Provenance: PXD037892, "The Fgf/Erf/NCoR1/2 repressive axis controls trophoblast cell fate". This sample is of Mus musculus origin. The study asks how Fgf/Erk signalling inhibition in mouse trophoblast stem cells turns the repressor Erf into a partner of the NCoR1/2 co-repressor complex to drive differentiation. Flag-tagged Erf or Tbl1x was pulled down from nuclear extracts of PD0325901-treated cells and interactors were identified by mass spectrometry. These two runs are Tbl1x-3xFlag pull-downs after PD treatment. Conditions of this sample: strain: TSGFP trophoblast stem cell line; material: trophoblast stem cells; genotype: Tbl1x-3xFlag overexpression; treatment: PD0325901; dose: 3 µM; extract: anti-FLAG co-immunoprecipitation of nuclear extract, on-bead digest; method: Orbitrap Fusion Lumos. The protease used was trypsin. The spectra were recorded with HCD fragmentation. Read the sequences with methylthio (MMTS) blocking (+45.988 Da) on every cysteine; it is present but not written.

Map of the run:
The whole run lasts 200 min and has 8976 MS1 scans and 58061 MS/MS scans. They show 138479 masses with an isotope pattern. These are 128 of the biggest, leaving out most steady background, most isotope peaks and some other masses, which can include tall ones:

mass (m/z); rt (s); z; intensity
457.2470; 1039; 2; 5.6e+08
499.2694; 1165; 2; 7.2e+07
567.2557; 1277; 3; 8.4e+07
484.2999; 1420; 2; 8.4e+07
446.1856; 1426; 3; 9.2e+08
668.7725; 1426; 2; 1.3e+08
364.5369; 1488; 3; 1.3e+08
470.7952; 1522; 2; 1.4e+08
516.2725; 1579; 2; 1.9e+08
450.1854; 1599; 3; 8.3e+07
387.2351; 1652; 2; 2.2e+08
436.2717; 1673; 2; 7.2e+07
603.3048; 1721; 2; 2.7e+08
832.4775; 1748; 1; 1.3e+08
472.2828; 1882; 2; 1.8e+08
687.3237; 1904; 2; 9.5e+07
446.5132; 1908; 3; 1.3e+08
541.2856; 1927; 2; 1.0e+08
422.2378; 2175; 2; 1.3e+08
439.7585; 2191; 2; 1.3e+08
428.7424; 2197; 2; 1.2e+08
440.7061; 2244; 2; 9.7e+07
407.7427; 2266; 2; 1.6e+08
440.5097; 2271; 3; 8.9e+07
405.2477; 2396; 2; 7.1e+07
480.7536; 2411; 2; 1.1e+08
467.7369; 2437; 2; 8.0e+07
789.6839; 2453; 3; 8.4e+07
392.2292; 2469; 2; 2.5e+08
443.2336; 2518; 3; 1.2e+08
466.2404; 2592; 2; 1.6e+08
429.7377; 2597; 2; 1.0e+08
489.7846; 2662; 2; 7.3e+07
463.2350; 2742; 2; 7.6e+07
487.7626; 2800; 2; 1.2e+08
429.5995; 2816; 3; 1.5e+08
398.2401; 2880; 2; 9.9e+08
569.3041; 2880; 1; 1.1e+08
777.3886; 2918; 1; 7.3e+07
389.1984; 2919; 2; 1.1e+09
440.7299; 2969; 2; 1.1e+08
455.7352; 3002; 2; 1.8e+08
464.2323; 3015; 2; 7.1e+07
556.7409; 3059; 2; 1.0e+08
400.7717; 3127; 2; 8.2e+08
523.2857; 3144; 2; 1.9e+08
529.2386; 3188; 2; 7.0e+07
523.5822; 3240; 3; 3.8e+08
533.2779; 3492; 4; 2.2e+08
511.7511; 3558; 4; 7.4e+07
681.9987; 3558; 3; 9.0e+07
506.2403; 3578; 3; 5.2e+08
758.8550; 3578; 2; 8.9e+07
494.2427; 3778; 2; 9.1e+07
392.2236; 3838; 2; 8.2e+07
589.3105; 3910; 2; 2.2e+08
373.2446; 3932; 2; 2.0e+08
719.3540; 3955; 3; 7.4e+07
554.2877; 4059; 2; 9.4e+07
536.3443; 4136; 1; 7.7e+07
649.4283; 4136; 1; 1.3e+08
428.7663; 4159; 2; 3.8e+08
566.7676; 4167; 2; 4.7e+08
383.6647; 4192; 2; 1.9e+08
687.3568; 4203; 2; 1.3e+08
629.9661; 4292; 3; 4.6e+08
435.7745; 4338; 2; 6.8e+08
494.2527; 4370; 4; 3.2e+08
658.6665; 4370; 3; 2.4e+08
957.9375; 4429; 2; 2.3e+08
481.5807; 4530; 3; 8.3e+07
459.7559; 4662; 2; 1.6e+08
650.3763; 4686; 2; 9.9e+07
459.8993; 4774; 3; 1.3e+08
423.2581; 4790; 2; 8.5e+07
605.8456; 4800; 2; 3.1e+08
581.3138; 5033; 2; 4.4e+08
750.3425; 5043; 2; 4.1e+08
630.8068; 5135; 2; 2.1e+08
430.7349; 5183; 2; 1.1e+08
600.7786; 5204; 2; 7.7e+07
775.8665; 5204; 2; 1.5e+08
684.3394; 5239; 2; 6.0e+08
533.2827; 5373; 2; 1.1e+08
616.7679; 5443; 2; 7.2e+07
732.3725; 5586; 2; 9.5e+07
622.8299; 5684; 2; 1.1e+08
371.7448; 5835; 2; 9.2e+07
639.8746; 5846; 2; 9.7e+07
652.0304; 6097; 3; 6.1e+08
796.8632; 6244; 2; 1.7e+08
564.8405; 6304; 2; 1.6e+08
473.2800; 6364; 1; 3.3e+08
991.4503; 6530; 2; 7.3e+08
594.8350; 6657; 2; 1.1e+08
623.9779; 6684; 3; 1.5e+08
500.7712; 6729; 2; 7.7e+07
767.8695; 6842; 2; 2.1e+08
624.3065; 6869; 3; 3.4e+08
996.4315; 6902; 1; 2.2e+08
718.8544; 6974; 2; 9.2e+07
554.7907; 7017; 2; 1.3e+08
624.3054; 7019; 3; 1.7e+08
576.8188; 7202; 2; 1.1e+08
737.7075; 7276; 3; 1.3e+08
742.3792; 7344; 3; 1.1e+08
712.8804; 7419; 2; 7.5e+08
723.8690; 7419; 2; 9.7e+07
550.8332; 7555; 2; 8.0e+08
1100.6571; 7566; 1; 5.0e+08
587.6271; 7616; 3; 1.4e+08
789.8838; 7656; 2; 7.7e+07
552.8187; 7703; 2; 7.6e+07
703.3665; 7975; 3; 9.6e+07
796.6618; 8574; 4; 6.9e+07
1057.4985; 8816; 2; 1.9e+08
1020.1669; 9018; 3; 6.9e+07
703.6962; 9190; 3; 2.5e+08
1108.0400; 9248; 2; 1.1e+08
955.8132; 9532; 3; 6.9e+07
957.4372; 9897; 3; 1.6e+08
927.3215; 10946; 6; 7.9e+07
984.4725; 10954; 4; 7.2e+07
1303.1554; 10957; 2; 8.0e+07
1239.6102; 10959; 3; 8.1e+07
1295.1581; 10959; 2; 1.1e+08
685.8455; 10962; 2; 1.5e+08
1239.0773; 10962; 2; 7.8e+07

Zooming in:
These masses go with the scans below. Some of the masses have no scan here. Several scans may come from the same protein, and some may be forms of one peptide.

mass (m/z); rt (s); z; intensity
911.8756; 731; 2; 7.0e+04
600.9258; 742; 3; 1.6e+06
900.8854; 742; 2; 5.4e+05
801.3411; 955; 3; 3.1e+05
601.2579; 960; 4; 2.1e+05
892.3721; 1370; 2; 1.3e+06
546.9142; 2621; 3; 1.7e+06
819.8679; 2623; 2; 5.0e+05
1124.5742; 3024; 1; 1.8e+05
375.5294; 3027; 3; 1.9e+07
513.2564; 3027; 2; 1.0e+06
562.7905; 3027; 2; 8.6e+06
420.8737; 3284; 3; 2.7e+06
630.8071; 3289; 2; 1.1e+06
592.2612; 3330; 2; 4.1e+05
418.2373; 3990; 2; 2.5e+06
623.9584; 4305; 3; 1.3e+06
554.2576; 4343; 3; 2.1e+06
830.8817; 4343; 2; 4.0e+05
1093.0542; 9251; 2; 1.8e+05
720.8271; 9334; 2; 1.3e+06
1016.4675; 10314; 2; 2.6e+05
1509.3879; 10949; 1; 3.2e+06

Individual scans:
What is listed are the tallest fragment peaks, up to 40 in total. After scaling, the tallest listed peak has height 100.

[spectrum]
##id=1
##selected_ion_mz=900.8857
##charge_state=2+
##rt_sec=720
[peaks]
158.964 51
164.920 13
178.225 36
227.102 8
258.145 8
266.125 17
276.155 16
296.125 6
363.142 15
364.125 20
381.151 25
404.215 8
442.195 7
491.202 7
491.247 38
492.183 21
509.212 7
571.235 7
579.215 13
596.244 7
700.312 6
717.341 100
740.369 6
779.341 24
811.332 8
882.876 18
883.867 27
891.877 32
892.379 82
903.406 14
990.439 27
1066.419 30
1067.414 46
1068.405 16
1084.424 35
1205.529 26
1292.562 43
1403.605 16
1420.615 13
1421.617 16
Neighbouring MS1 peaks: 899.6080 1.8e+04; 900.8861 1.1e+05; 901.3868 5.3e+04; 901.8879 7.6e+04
Fragment annotation:
276.155: y(2)
404.215: y(3)
491.247: y(4)
717.341: y(6)
903.406: y(8)
990.439: y(9)
1205.529: y(11)
1292.562: y(12)
1420.615: y(13)
779.341: y(14)++
381.151: b(3)
509.212: b(4)
596.244: b(5)
811.332: b(7)
1084.424: b(10)
258.145: y(2)-H2O
700.312: y(6)-NH3
1403.605: y(13)-NH3
363.142: b(3)-H2O
364.125: b(3)-NH3
491.202: b(4)-H2O
492.183: b(4)-NH3
579.215: b(5)-NH3
1066.419: b(10)-H2O
891.877: parent-H2O++
892.379: parent-NH3++
227.102: int(EP)
266.125: int(HQ)
442.195: int(PESQ)
571.235: int(PESQE)
1421.617: y(13) iso1
Call: QDHQSSQSGEPESQEK (prob. 99%)

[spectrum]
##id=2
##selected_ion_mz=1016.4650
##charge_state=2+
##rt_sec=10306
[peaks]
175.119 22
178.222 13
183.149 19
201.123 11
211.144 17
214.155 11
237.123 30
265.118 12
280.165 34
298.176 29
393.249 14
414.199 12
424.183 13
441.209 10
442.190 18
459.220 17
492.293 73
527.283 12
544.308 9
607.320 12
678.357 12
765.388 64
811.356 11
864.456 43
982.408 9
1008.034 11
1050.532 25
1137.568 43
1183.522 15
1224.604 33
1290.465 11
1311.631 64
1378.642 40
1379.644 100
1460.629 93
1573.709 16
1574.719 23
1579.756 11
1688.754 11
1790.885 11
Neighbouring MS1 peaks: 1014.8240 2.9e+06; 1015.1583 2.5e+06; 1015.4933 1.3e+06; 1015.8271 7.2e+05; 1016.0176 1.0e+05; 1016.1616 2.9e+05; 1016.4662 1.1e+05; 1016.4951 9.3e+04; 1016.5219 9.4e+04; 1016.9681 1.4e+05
Fragment annotation:
175.119: y(1)
492.293: y(4)
607.320: y(5)
678.357: y(6)
765.388: y(7)
864.456: y(8)
1050.532: y(9)
1137.568: y(10)
1224.604: y(11)
1311.631: y(12)
1460.629: y(13)
1573.709: y(14)
201.123: b(2)
459.220: b(5)
441.209: b(5)-H2O
442.190: b(5)-NH3
1574.719: y(14) iso1
Call: LSGSNLCSSSWVSADGFLR (prob. 99%)

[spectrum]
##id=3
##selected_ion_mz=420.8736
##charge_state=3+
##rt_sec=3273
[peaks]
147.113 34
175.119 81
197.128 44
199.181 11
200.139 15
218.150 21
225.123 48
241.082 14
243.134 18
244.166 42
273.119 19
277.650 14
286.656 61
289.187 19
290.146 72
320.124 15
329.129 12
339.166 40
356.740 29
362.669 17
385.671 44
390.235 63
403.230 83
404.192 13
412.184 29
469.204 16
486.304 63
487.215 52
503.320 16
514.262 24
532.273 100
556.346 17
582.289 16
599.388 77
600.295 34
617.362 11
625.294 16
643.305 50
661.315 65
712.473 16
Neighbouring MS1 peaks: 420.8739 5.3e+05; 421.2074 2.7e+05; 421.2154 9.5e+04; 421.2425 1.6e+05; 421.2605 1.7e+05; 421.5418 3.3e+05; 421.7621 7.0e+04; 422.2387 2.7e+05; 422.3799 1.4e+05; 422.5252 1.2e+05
Fragment annotation:
175.119: y(1)
290.146: y(2)
403.230: y(3)
532.273: y(4)
661.315: y(5)
487.215: b(5)
600.295: b(6)
273.119: y(2)-NH3
514.262: y(4)-H2O
643.305: y(5)-H2O
412.184: b(4)-H2O
469.204: b(5)-H2O
582.289: b(6)-H2O
225.123: int(IE-H2O)
243.134: int(IE)
Call: DGKEGIEEIDR (prob. 99%)

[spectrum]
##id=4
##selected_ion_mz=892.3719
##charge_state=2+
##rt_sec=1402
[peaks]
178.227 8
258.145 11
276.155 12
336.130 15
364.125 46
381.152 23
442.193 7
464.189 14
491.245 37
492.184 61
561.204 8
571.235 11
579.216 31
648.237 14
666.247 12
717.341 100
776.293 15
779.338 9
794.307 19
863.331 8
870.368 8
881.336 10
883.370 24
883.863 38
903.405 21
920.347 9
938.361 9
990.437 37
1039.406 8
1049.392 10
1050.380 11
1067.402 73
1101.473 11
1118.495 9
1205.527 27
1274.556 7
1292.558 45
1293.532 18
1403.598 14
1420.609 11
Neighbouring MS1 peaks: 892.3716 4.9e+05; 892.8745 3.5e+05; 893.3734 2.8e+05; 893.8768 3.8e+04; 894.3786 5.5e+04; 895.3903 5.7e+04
Relative to scan 1, this peptide measures about 17.03 Da lighter. The peaks in common include scan 1's y(4), y(6), y(8), y(9), y(11), y(12), y(13) and y(14)++. Shifted by that mass: scan 1's b(3) to 364.125, b(4) to 492.184, b(5) to 579.216, b(7) to 794.307, b(10) to 1067.402.
Fragment annotation:
276.155: y(2)
491.245: y(4)
717.341: y(6)
903.405: y(8)
990.437: y(9)
1118.495: y(10)
1205.527: y(11)
1292.558: y(12)
1420.609: y(13)
779.338: y(14)++
364.125: b(3)
492.184: b(4)
579.216: b(5)
666.247: b(6)
794.307: b(7)
881.336: b(8)
938.361: b(9)
1067.402: b(10)
258.145: y(2)-H2O
1101.473: y(10)-NH3
1274.556: y(12)-H2O
1403.598: y(13)-NH3
561.204: b(5)-H2O
648.237: b(6)-H2O
776.293: b(7)-H2O
863.331: b(8)-H2O
920.347: b(9)-H2O
1049.392: b(10)-H2O
1050.380: b(10)-NH3
336.130: a(3)
464.189: a(4)
1039.406: a(10)
883.370: parent-H2O++
883.863: parent-NH3++
381.152: int(DHQ)
442.193: int(PESQ)
571.235: int(PESQE)
Call: [-17.0265]-QDHQSSQSGEPESQEK (prob. 99%)

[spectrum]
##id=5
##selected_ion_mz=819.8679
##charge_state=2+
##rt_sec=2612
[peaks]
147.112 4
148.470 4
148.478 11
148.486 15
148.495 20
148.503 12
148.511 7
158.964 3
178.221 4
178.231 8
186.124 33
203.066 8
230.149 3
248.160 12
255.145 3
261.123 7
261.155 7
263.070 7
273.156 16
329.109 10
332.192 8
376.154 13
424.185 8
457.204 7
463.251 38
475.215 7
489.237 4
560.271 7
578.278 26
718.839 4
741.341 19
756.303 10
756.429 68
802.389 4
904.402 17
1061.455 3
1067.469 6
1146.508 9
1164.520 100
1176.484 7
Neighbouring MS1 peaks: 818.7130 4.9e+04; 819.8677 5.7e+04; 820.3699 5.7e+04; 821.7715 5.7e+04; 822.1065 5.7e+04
Fragment annotation:
147.112: y(1)
248.160: y(2)
463.251: y(4)
578.278: y(5)
741.341: y(6)
904.402: y(7)
1067.469: y(8)
1164.520: y(9)
718.839: y(12)++
203.066: b(2)
475.215: b(5)
1061.455: b(9)
1176.484: b(10)
230.149: y(2)-H2O
560.271: y(5)-H2O
1146.508: y(9)-H2O
329.109: b(4)-H2O
457.204: b(5)-H2O
186.124: int(GK)
255.145: int(SGK-H2O)
261.123: int(PY)
273.156: int(SGK)
424.185: int(PYY)
Call: SDSGKPYYYN[+0.9840]SQTK (prob. 99%)

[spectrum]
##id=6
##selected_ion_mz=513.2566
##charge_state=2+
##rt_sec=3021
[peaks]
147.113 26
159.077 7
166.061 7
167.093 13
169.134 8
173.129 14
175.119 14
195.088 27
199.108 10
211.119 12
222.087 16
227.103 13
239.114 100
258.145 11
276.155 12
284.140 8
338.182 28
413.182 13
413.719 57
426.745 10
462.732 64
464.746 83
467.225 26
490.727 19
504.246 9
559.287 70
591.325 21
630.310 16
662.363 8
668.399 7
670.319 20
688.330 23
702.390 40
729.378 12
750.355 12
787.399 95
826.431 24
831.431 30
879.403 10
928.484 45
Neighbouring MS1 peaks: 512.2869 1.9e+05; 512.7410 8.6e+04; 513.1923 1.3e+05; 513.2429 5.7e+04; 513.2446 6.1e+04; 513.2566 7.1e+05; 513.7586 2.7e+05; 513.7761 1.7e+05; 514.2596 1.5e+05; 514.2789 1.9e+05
Fragment annotation:
147.113: y(1)
276.155: y(2)
559.287: y(4)
688.330: y(5)
787.399: y(6)
462.732: y(7)++
239.114: b(2)
338.182: b(3)
467.225: b(4)
750.355: b(6)
879.403: b(7)
258.145: y(2)-H2O
670.319: y(5)-H2O
211.119: a(2)
504.246: parent-H2O++
199.108: int(EP-CO)
227.103: int(EP)
284.140: int(PW)
413.182: int(EPW)
Call: THVEPWEK (prob. 99%)

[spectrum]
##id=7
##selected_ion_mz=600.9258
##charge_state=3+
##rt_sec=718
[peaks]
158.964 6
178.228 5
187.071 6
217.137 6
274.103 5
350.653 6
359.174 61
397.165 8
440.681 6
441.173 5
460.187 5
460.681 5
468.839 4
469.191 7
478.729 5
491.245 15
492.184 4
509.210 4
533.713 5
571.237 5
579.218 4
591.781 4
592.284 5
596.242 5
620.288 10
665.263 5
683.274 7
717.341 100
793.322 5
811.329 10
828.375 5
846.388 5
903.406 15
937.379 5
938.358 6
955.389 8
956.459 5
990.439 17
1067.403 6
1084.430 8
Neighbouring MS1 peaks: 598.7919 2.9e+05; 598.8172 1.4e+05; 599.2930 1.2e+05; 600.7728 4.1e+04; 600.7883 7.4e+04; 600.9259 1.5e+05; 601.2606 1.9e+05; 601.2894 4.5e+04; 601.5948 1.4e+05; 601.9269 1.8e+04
The same neutral mass as scan 1, in a different charge state and at about the same time. Shared peaks include that scan's b(4), b(5), b(7), b(10), y(4), y(6), y(8) and y(9).
Fragment annotation:
491.245: y(4)
620.288: y(5)
717.341: y(6)
359.174: y(6)++
846.388: y(7)
903.406: y(8)
990.439: y(9)
509.210: b(4)
596.242: b(5)
683.274: b(6)
811.329: b(7)
955.389: b(9)
1084.430: b(10)
828.375: y(7)-H2O
492.184: b(4)-NH3
579.218: b(5)-NH3
665.263: b(6)-H2O
793.322: b(7)-H2O
397.165: b(7)-H2O++
440.681: b(8)-H2O++
441.173: b(8)-NH3++
937.379: b(9)-H2O
938.358: b(9)-NH3
469.191: b(9)-H2O++
1067.403: b(10)-NH3
533.713: b(10)-H2O++
187.071: int(GE)
274.103: int(SGE)
571.237: int(PESQE)
Call: QDHQSSQSGEPESQEK (prob. 99%)

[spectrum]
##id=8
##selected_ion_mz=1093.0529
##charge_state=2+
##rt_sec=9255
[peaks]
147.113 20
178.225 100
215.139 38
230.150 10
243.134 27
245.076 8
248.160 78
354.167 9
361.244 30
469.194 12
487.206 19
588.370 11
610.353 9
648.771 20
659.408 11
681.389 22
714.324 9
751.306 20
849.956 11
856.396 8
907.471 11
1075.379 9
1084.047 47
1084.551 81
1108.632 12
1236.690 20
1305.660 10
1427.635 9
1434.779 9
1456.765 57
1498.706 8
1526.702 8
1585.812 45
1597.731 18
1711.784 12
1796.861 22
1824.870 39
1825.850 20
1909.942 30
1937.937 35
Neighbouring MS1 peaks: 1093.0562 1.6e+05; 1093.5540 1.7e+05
Fragment annotation:
147.113: y(1)
248.160: y(2)
361.244: y(3)
588.370: y(6)
659.408: y(7)
1434.779: y(14)
1585.812: y(15)
849.956: y(16)++
907.471: y(17)++
243.134: b(2)
487.206: b(4)
751.306: b(6)
1427.635: b(12)
1526.702: b(13)
1597.731: b(14)
1711.784: b(16)
1824.870: b(17)
1937.937: b(18)
230.150: y(2)-H2O
354.167: b(3)-H2O
469.194: b(4)-H2O
215.139: a(2)
1498.706: a(13)
1796.861: a(17)
1909.942: a(18)
1084.047: parent-H2O++
1084.551: parent-NH3++
245.076: int(ED)
Call: ELEDLEGYQNTIVAGGLITK, carrying a sodium ion in place of a proton (+21.982 Da) at an undetermined site (prob. 90%)

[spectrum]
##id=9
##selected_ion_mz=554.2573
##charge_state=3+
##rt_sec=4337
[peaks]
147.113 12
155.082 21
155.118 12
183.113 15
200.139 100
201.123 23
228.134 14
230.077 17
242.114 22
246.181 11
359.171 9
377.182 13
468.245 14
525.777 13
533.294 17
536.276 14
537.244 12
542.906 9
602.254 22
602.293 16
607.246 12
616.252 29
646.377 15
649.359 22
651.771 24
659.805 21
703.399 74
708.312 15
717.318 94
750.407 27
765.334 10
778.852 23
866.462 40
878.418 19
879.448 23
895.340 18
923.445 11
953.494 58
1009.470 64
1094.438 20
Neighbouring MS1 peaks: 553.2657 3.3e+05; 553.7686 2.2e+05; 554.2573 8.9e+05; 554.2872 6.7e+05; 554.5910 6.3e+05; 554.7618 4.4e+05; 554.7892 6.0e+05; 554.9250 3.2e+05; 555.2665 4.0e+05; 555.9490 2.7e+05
Fragment annotation:
602.293: y(11)++
659.805: y(12)++
717.318: y(13)++
228.134: b(2)
616.252: b(6)
765.334: b(14)++
708.312: y(13)-H2O++
200.139: a(2)
Call: NIDDGTSDRPYSHAL (prob. 90%)

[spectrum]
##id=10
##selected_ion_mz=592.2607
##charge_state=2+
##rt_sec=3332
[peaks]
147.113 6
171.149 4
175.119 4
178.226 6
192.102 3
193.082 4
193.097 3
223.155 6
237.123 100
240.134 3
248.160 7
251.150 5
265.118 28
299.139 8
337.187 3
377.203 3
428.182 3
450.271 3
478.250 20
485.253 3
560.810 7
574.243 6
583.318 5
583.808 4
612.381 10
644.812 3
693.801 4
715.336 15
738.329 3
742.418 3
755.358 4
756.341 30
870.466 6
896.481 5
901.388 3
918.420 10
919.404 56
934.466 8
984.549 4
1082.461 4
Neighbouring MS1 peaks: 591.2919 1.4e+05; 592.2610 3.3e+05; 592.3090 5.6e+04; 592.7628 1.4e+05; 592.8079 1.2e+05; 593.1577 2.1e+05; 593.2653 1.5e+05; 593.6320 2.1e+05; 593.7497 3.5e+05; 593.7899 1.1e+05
Fragment annotation:
147.113: y(1)
248.160: y(2)
377.203: y(3)
478.250: y(4)
756.341: y(6)
919.404: y(7)
1082.461: y(8)
265.118: b(2)
428.182: b(3)
738.329: y(6)-H2O
901.388: y(7)-H2O
237.123: a(2)
Call: TYYYN[+0.9840]TETK (prob. 98%)

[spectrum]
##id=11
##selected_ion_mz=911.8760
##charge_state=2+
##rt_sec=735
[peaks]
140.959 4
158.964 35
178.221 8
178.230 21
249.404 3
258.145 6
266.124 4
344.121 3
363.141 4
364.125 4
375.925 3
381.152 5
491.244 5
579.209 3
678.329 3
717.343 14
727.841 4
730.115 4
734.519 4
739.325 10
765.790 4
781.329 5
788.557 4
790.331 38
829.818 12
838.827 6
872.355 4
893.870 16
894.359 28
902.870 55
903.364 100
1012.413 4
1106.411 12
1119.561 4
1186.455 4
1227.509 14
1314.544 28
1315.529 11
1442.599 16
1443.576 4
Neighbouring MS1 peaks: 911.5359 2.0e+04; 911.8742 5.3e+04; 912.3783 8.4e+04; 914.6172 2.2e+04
Relative to scan 1, this peptide measures about 21.98 Da heavier. Recurring here: that scan's b(3), y(4) and y(6). Moved by the same mass: scan 1's b(10) to 1106.411, y(9) to 1012.413, y(11) to 1227.509, y(12) to 1314.544, y(13) to 1442.599.
Fragment annotation:
491.244: y(4)
717.343: y(6)
1012.413: y(9)
1227.509: y(11)
1314.544: y(12)
1442.599: y(13)
790.331: y(14)++
381.152: b(3)
1106.411: b(10)
838.827: b(15)++
258.145: y(2)-H2O
781.329: y(14)-H2O++
363.141: b(3)-H2O
364.125: b(3)-NH3
579.209: b(5)-NH3
765.790: b(14)-NH3++
829.818: b(15)-H2O++
902.870: parent-H2O++
903.364: parent-NH3++
266.124: int(HQ)
Call: QDHQSSQSGEPESQEK and a sodium ion in place of a proton (+21.982 Da), position not fixed by the fragments (prob. 90%)

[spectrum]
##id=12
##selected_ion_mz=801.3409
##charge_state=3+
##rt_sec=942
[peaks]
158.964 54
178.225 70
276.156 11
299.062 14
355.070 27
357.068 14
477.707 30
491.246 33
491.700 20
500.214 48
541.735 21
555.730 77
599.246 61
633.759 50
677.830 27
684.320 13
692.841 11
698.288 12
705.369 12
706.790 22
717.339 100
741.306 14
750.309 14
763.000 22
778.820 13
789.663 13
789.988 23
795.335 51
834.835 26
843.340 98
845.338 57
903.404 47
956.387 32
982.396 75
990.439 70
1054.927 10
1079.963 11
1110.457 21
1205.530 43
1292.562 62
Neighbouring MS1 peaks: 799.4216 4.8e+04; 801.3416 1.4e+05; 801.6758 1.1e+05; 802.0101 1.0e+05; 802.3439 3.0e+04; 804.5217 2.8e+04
Against scan 1, the neutral mass is about 601.24 Da heavier. The peaks in common include that scan's y(2), y(4), y(6), y(8), y(9), y(11) and y(12). Shifted by that mass, divided by the ion's charge: that scan's b(3) to 982.396 (b(8) here), b(4) to 1110.457 (b(9) here), y(14)++ to 1079.963 (y(19)++ here).
Fragment annotation:
276.156: y(2)
491.246: y(4)
717.339: y(6)
903.404: y(8)
990.439: y(9)
1205.530: y(11)
1292.562: y(12)
1079.963: y(19)++
763.000: y(20)+++
845.338: b(7)
982.396: b(8)
491.700: b(8)++
1110.457: b(9)
555.730: b(9)++
599.246: b(10)++
706.790: b(12)++
750.309: b(13)++
778.820: b(14)++
843.340: b(15)++
956.387: b(17)++
633.759: b(11)-H2O++
741.306: b(13)-H2O++
834.835: b(15)-NH3++
1054.927: b(19)-H2O++
795.335: parent-H2O+++
Call: DQSDRQDHQSSQSGEPESQEK (prob. 99%)

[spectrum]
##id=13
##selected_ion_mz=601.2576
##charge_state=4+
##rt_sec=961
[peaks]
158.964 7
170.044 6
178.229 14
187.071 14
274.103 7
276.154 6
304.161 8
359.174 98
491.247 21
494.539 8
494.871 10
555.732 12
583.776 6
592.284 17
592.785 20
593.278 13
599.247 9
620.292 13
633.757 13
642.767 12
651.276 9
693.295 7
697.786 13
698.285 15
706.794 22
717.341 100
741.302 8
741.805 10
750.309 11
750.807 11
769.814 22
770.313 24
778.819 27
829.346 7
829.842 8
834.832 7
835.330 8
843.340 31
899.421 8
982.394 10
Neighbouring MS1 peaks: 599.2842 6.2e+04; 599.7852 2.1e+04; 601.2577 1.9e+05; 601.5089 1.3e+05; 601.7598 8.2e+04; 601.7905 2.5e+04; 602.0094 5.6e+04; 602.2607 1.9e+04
The same neutral mass as scan 12, in a different charge state and at about the same time. The peaks in common include that scan's b(10)++, b(12)++, b(13)++, b(14)++, b(15)++, y(2), y(4) and y(6).
Fragment annotation:
276.154: y(2)
491.247: y(4)
620.292: y(5)
717.341: y(6)
359.174: y(6)++
982.394: b(8)
555.732: b(9)++
599.247: b(10)++
642.767: b(11)++
706.794: b(12)++
750.309: b(13)++
778.819: b(14)++
843.340: b(15)++
633.757: b(11)-H2O++
697.786: b(12)-H2O++
698.285: b(12)-NH3++
741.302: b(13)-H2O++
769.814: b(14)-H2O++
770.313: b(14)-NH3++
834.832: b(15)-NH3++
187.071: int(GE)
274.103: int(SGE)
741.805: b(13)-H2O++ iso1
750.807: b(13)++ iso1
835.330: b(15)-NH3++ iso1
Call: DQSDRQDHQSSQSGEPESQEK (prob. 99%)

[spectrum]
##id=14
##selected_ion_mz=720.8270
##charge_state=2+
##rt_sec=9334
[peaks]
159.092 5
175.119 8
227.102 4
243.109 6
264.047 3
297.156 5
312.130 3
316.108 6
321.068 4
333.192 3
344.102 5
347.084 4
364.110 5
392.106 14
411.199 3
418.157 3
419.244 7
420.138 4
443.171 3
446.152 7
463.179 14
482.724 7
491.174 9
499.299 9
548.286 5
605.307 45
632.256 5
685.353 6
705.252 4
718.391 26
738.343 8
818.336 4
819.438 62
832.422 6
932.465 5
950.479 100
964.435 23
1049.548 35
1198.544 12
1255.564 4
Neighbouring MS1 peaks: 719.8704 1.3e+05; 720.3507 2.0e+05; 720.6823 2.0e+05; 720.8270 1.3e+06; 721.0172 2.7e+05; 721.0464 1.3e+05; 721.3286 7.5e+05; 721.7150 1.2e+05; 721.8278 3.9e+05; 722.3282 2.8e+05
Fragment annotation:
175.119: y(1)
419.244: y(3)
548.286: y(4)
605.307: y(5)
718.391: y(6)
819.438: y(7)
950.479: y(8)
1049.548: y(9)
1198.544: y(10)
1255.564: y(11)
243.109: b(4)
392.106: b(5)
491.174: b(6)
932.465: y(8)-H2O
705.252: b(8)-H2O
818.336: b(9)-H2O
364.110: a(5)
463.179: a(6)
264.047: int(GGC)
321.068: int(GGGC)
Call: AGGGCVMTIGEMLR (prob. 99%)

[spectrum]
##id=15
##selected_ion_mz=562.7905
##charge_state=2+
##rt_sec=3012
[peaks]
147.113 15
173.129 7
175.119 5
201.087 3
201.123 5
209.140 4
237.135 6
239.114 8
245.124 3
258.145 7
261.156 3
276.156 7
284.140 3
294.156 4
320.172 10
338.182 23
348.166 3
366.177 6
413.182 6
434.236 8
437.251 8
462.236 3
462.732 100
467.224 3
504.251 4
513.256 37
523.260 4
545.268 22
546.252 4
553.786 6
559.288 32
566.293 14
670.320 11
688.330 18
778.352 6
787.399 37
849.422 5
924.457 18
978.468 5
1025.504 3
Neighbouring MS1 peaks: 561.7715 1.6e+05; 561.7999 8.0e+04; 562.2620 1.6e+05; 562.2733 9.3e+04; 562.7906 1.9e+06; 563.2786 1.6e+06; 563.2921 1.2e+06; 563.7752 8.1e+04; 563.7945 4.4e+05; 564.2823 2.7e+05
Compared with scan 6, this peptide measures about 99.07 Da heavier. The two peak together, so the shorter may have broken off the longer in the ion source. Recurring here: that scan's y(1), y(2), y(4), y(5), y(6) and y(7)++. Shifted by that mass: that scan's b(2) to 338.182 (b(3) here), b(3) to 437.251 (b(4) here), b(4) to 566.293 (b(5) here), b(6) to 849.422 (b(7) here), b(7) to 978.468 (b(8) here).
Fragment annotation:
147.113: y(1)
276.156: y(2)
462.236: y(3)
559.288: y(4)
688.330: y(5)
787.399: y(6)
924.457: y(7)
462.732: y(7)++
1025.504: y(8)
513.256: y(8)++
201.123: b(2)
338.182: b(3)
437.251: b(4)
566.293: b(5)
849.422: b(7)
978.468: b(8)
258.145: y(2)-H2O
670.320: y(5)-H2O
504.251: y(8)-H2O++
320.172: b(3)-H2O
173.129: a(2)
553.786: parent-H2O++
209.140: int(HV-CO)
237.135: int(HV)
239.114: int(TH)
284.140: int(PW)
348.166: int(HVE-H2O)
366.177: int(HVE)
413.182: int(EPW)
467.224: int(THVE)
Call: VTHVEPWEK (prob. 99%)

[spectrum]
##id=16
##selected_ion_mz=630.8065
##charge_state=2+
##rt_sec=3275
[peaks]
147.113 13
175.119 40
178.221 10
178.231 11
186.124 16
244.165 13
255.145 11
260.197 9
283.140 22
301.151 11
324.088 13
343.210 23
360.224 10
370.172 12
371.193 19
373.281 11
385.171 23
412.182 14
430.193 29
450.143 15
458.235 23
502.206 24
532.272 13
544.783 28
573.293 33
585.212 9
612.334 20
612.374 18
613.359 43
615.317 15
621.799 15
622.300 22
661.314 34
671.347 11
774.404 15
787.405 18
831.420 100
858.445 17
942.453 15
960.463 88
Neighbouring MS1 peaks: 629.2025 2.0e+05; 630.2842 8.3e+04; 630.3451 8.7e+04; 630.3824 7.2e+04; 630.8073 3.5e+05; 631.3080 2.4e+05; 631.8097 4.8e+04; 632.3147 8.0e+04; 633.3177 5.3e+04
The same neutral mass as scan 3, at another charge and at about the same time. The peaks in common include that scan's y(1), y(4) and y(5).
Fragment annotation:
175.119: y(1)
532.272: y(4)
661.314: y(5)
774.404: y(6)
831.420: y(7)
960.463: y(8)
544.783: y(9)++
573.293: y(10)++
301.151: b(3)
430.193: b(4)
942.453: y(8)-H2O
283.140: b(3)-H2O
412.182: b(4)-H2O
621.799: parent-H2O++
186.124: int(GK)
622.300: parent-H2O++ iso1
Call: DGKEGIEEIDR (prob. 99%)

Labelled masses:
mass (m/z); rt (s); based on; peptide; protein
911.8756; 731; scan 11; QDHQSSQSGEPESQEK, carrying a sodium ion in place of a proton (+21.982 Da) at an undetermined site; Prpf38b
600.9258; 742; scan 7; QDHQSSQSGEPESQEK; Prpf38b
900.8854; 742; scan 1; QDHQSSQSGEPESQEK; Prpf38b
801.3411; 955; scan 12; DQSDRQDHQSSQSGEPESQEK; Prpf38b
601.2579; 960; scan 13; DQSDRQDHQSSQSGEPESQEK; Prpf38b
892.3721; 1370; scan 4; [-17.0265]-QDHQSSQSGEPESQEK; Prpf38b
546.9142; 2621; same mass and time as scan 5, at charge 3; SDSGKPYYYN[+0.9840]SQTK; Prpf40a
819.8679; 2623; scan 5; SDSGKPYYYN[+0.9840]SQTK; Prpf40a
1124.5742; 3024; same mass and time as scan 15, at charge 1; VTHVEPWEK; Prpf38b
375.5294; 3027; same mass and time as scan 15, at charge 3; VTHVEPWEK; Prpf38b
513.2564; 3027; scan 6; THVEPWEK; Prpf38b
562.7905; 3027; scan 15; VTHVEPWEK; Prpf38b
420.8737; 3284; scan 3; DGKEGIEEIDR; Prpf38b
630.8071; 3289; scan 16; DGKEGIEEIDR; Prpf38b
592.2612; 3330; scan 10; TYYYN[+0.9840]TETK; Prpf40a
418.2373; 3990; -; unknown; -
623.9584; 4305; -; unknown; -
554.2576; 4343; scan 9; NIDDGTSDRPYSHAL; Rpl27
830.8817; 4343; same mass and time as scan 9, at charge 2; NIDDGTSDRPYSHAL; Rpl27
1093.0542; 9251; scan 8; ELEDLEGYQNTIVAGGLITK + a sodium ion in place of a proton (+21.982 Da) (site open); Prpf40a
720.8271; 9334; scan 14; AGGGCVMTIGEMLR; Prpf38b
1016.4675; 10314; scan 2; LSGSNLCSSSWVSADGFLR; Prpf40a
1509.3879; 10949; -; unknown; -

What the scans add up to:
- Scans 1, 3, 4, 6, 7, 11, 12, 13, 14, 15 and 16: 6 peptides of Pre-mRNA-splicing factor 38B (Prpf38b, Q80SY5). These scans cover residues 94-102, 193-206, 244-254 and 513-533 of its 542 residues.
- Scans 2, 5, 8 and 10: 4 peptides of Pre-mRNA-processing factor 40 homolog A (Prpf40a, Q9R1C7). These scans cover residues 33-51, 156-164, 192-205 and 214-233 of its 953 residues.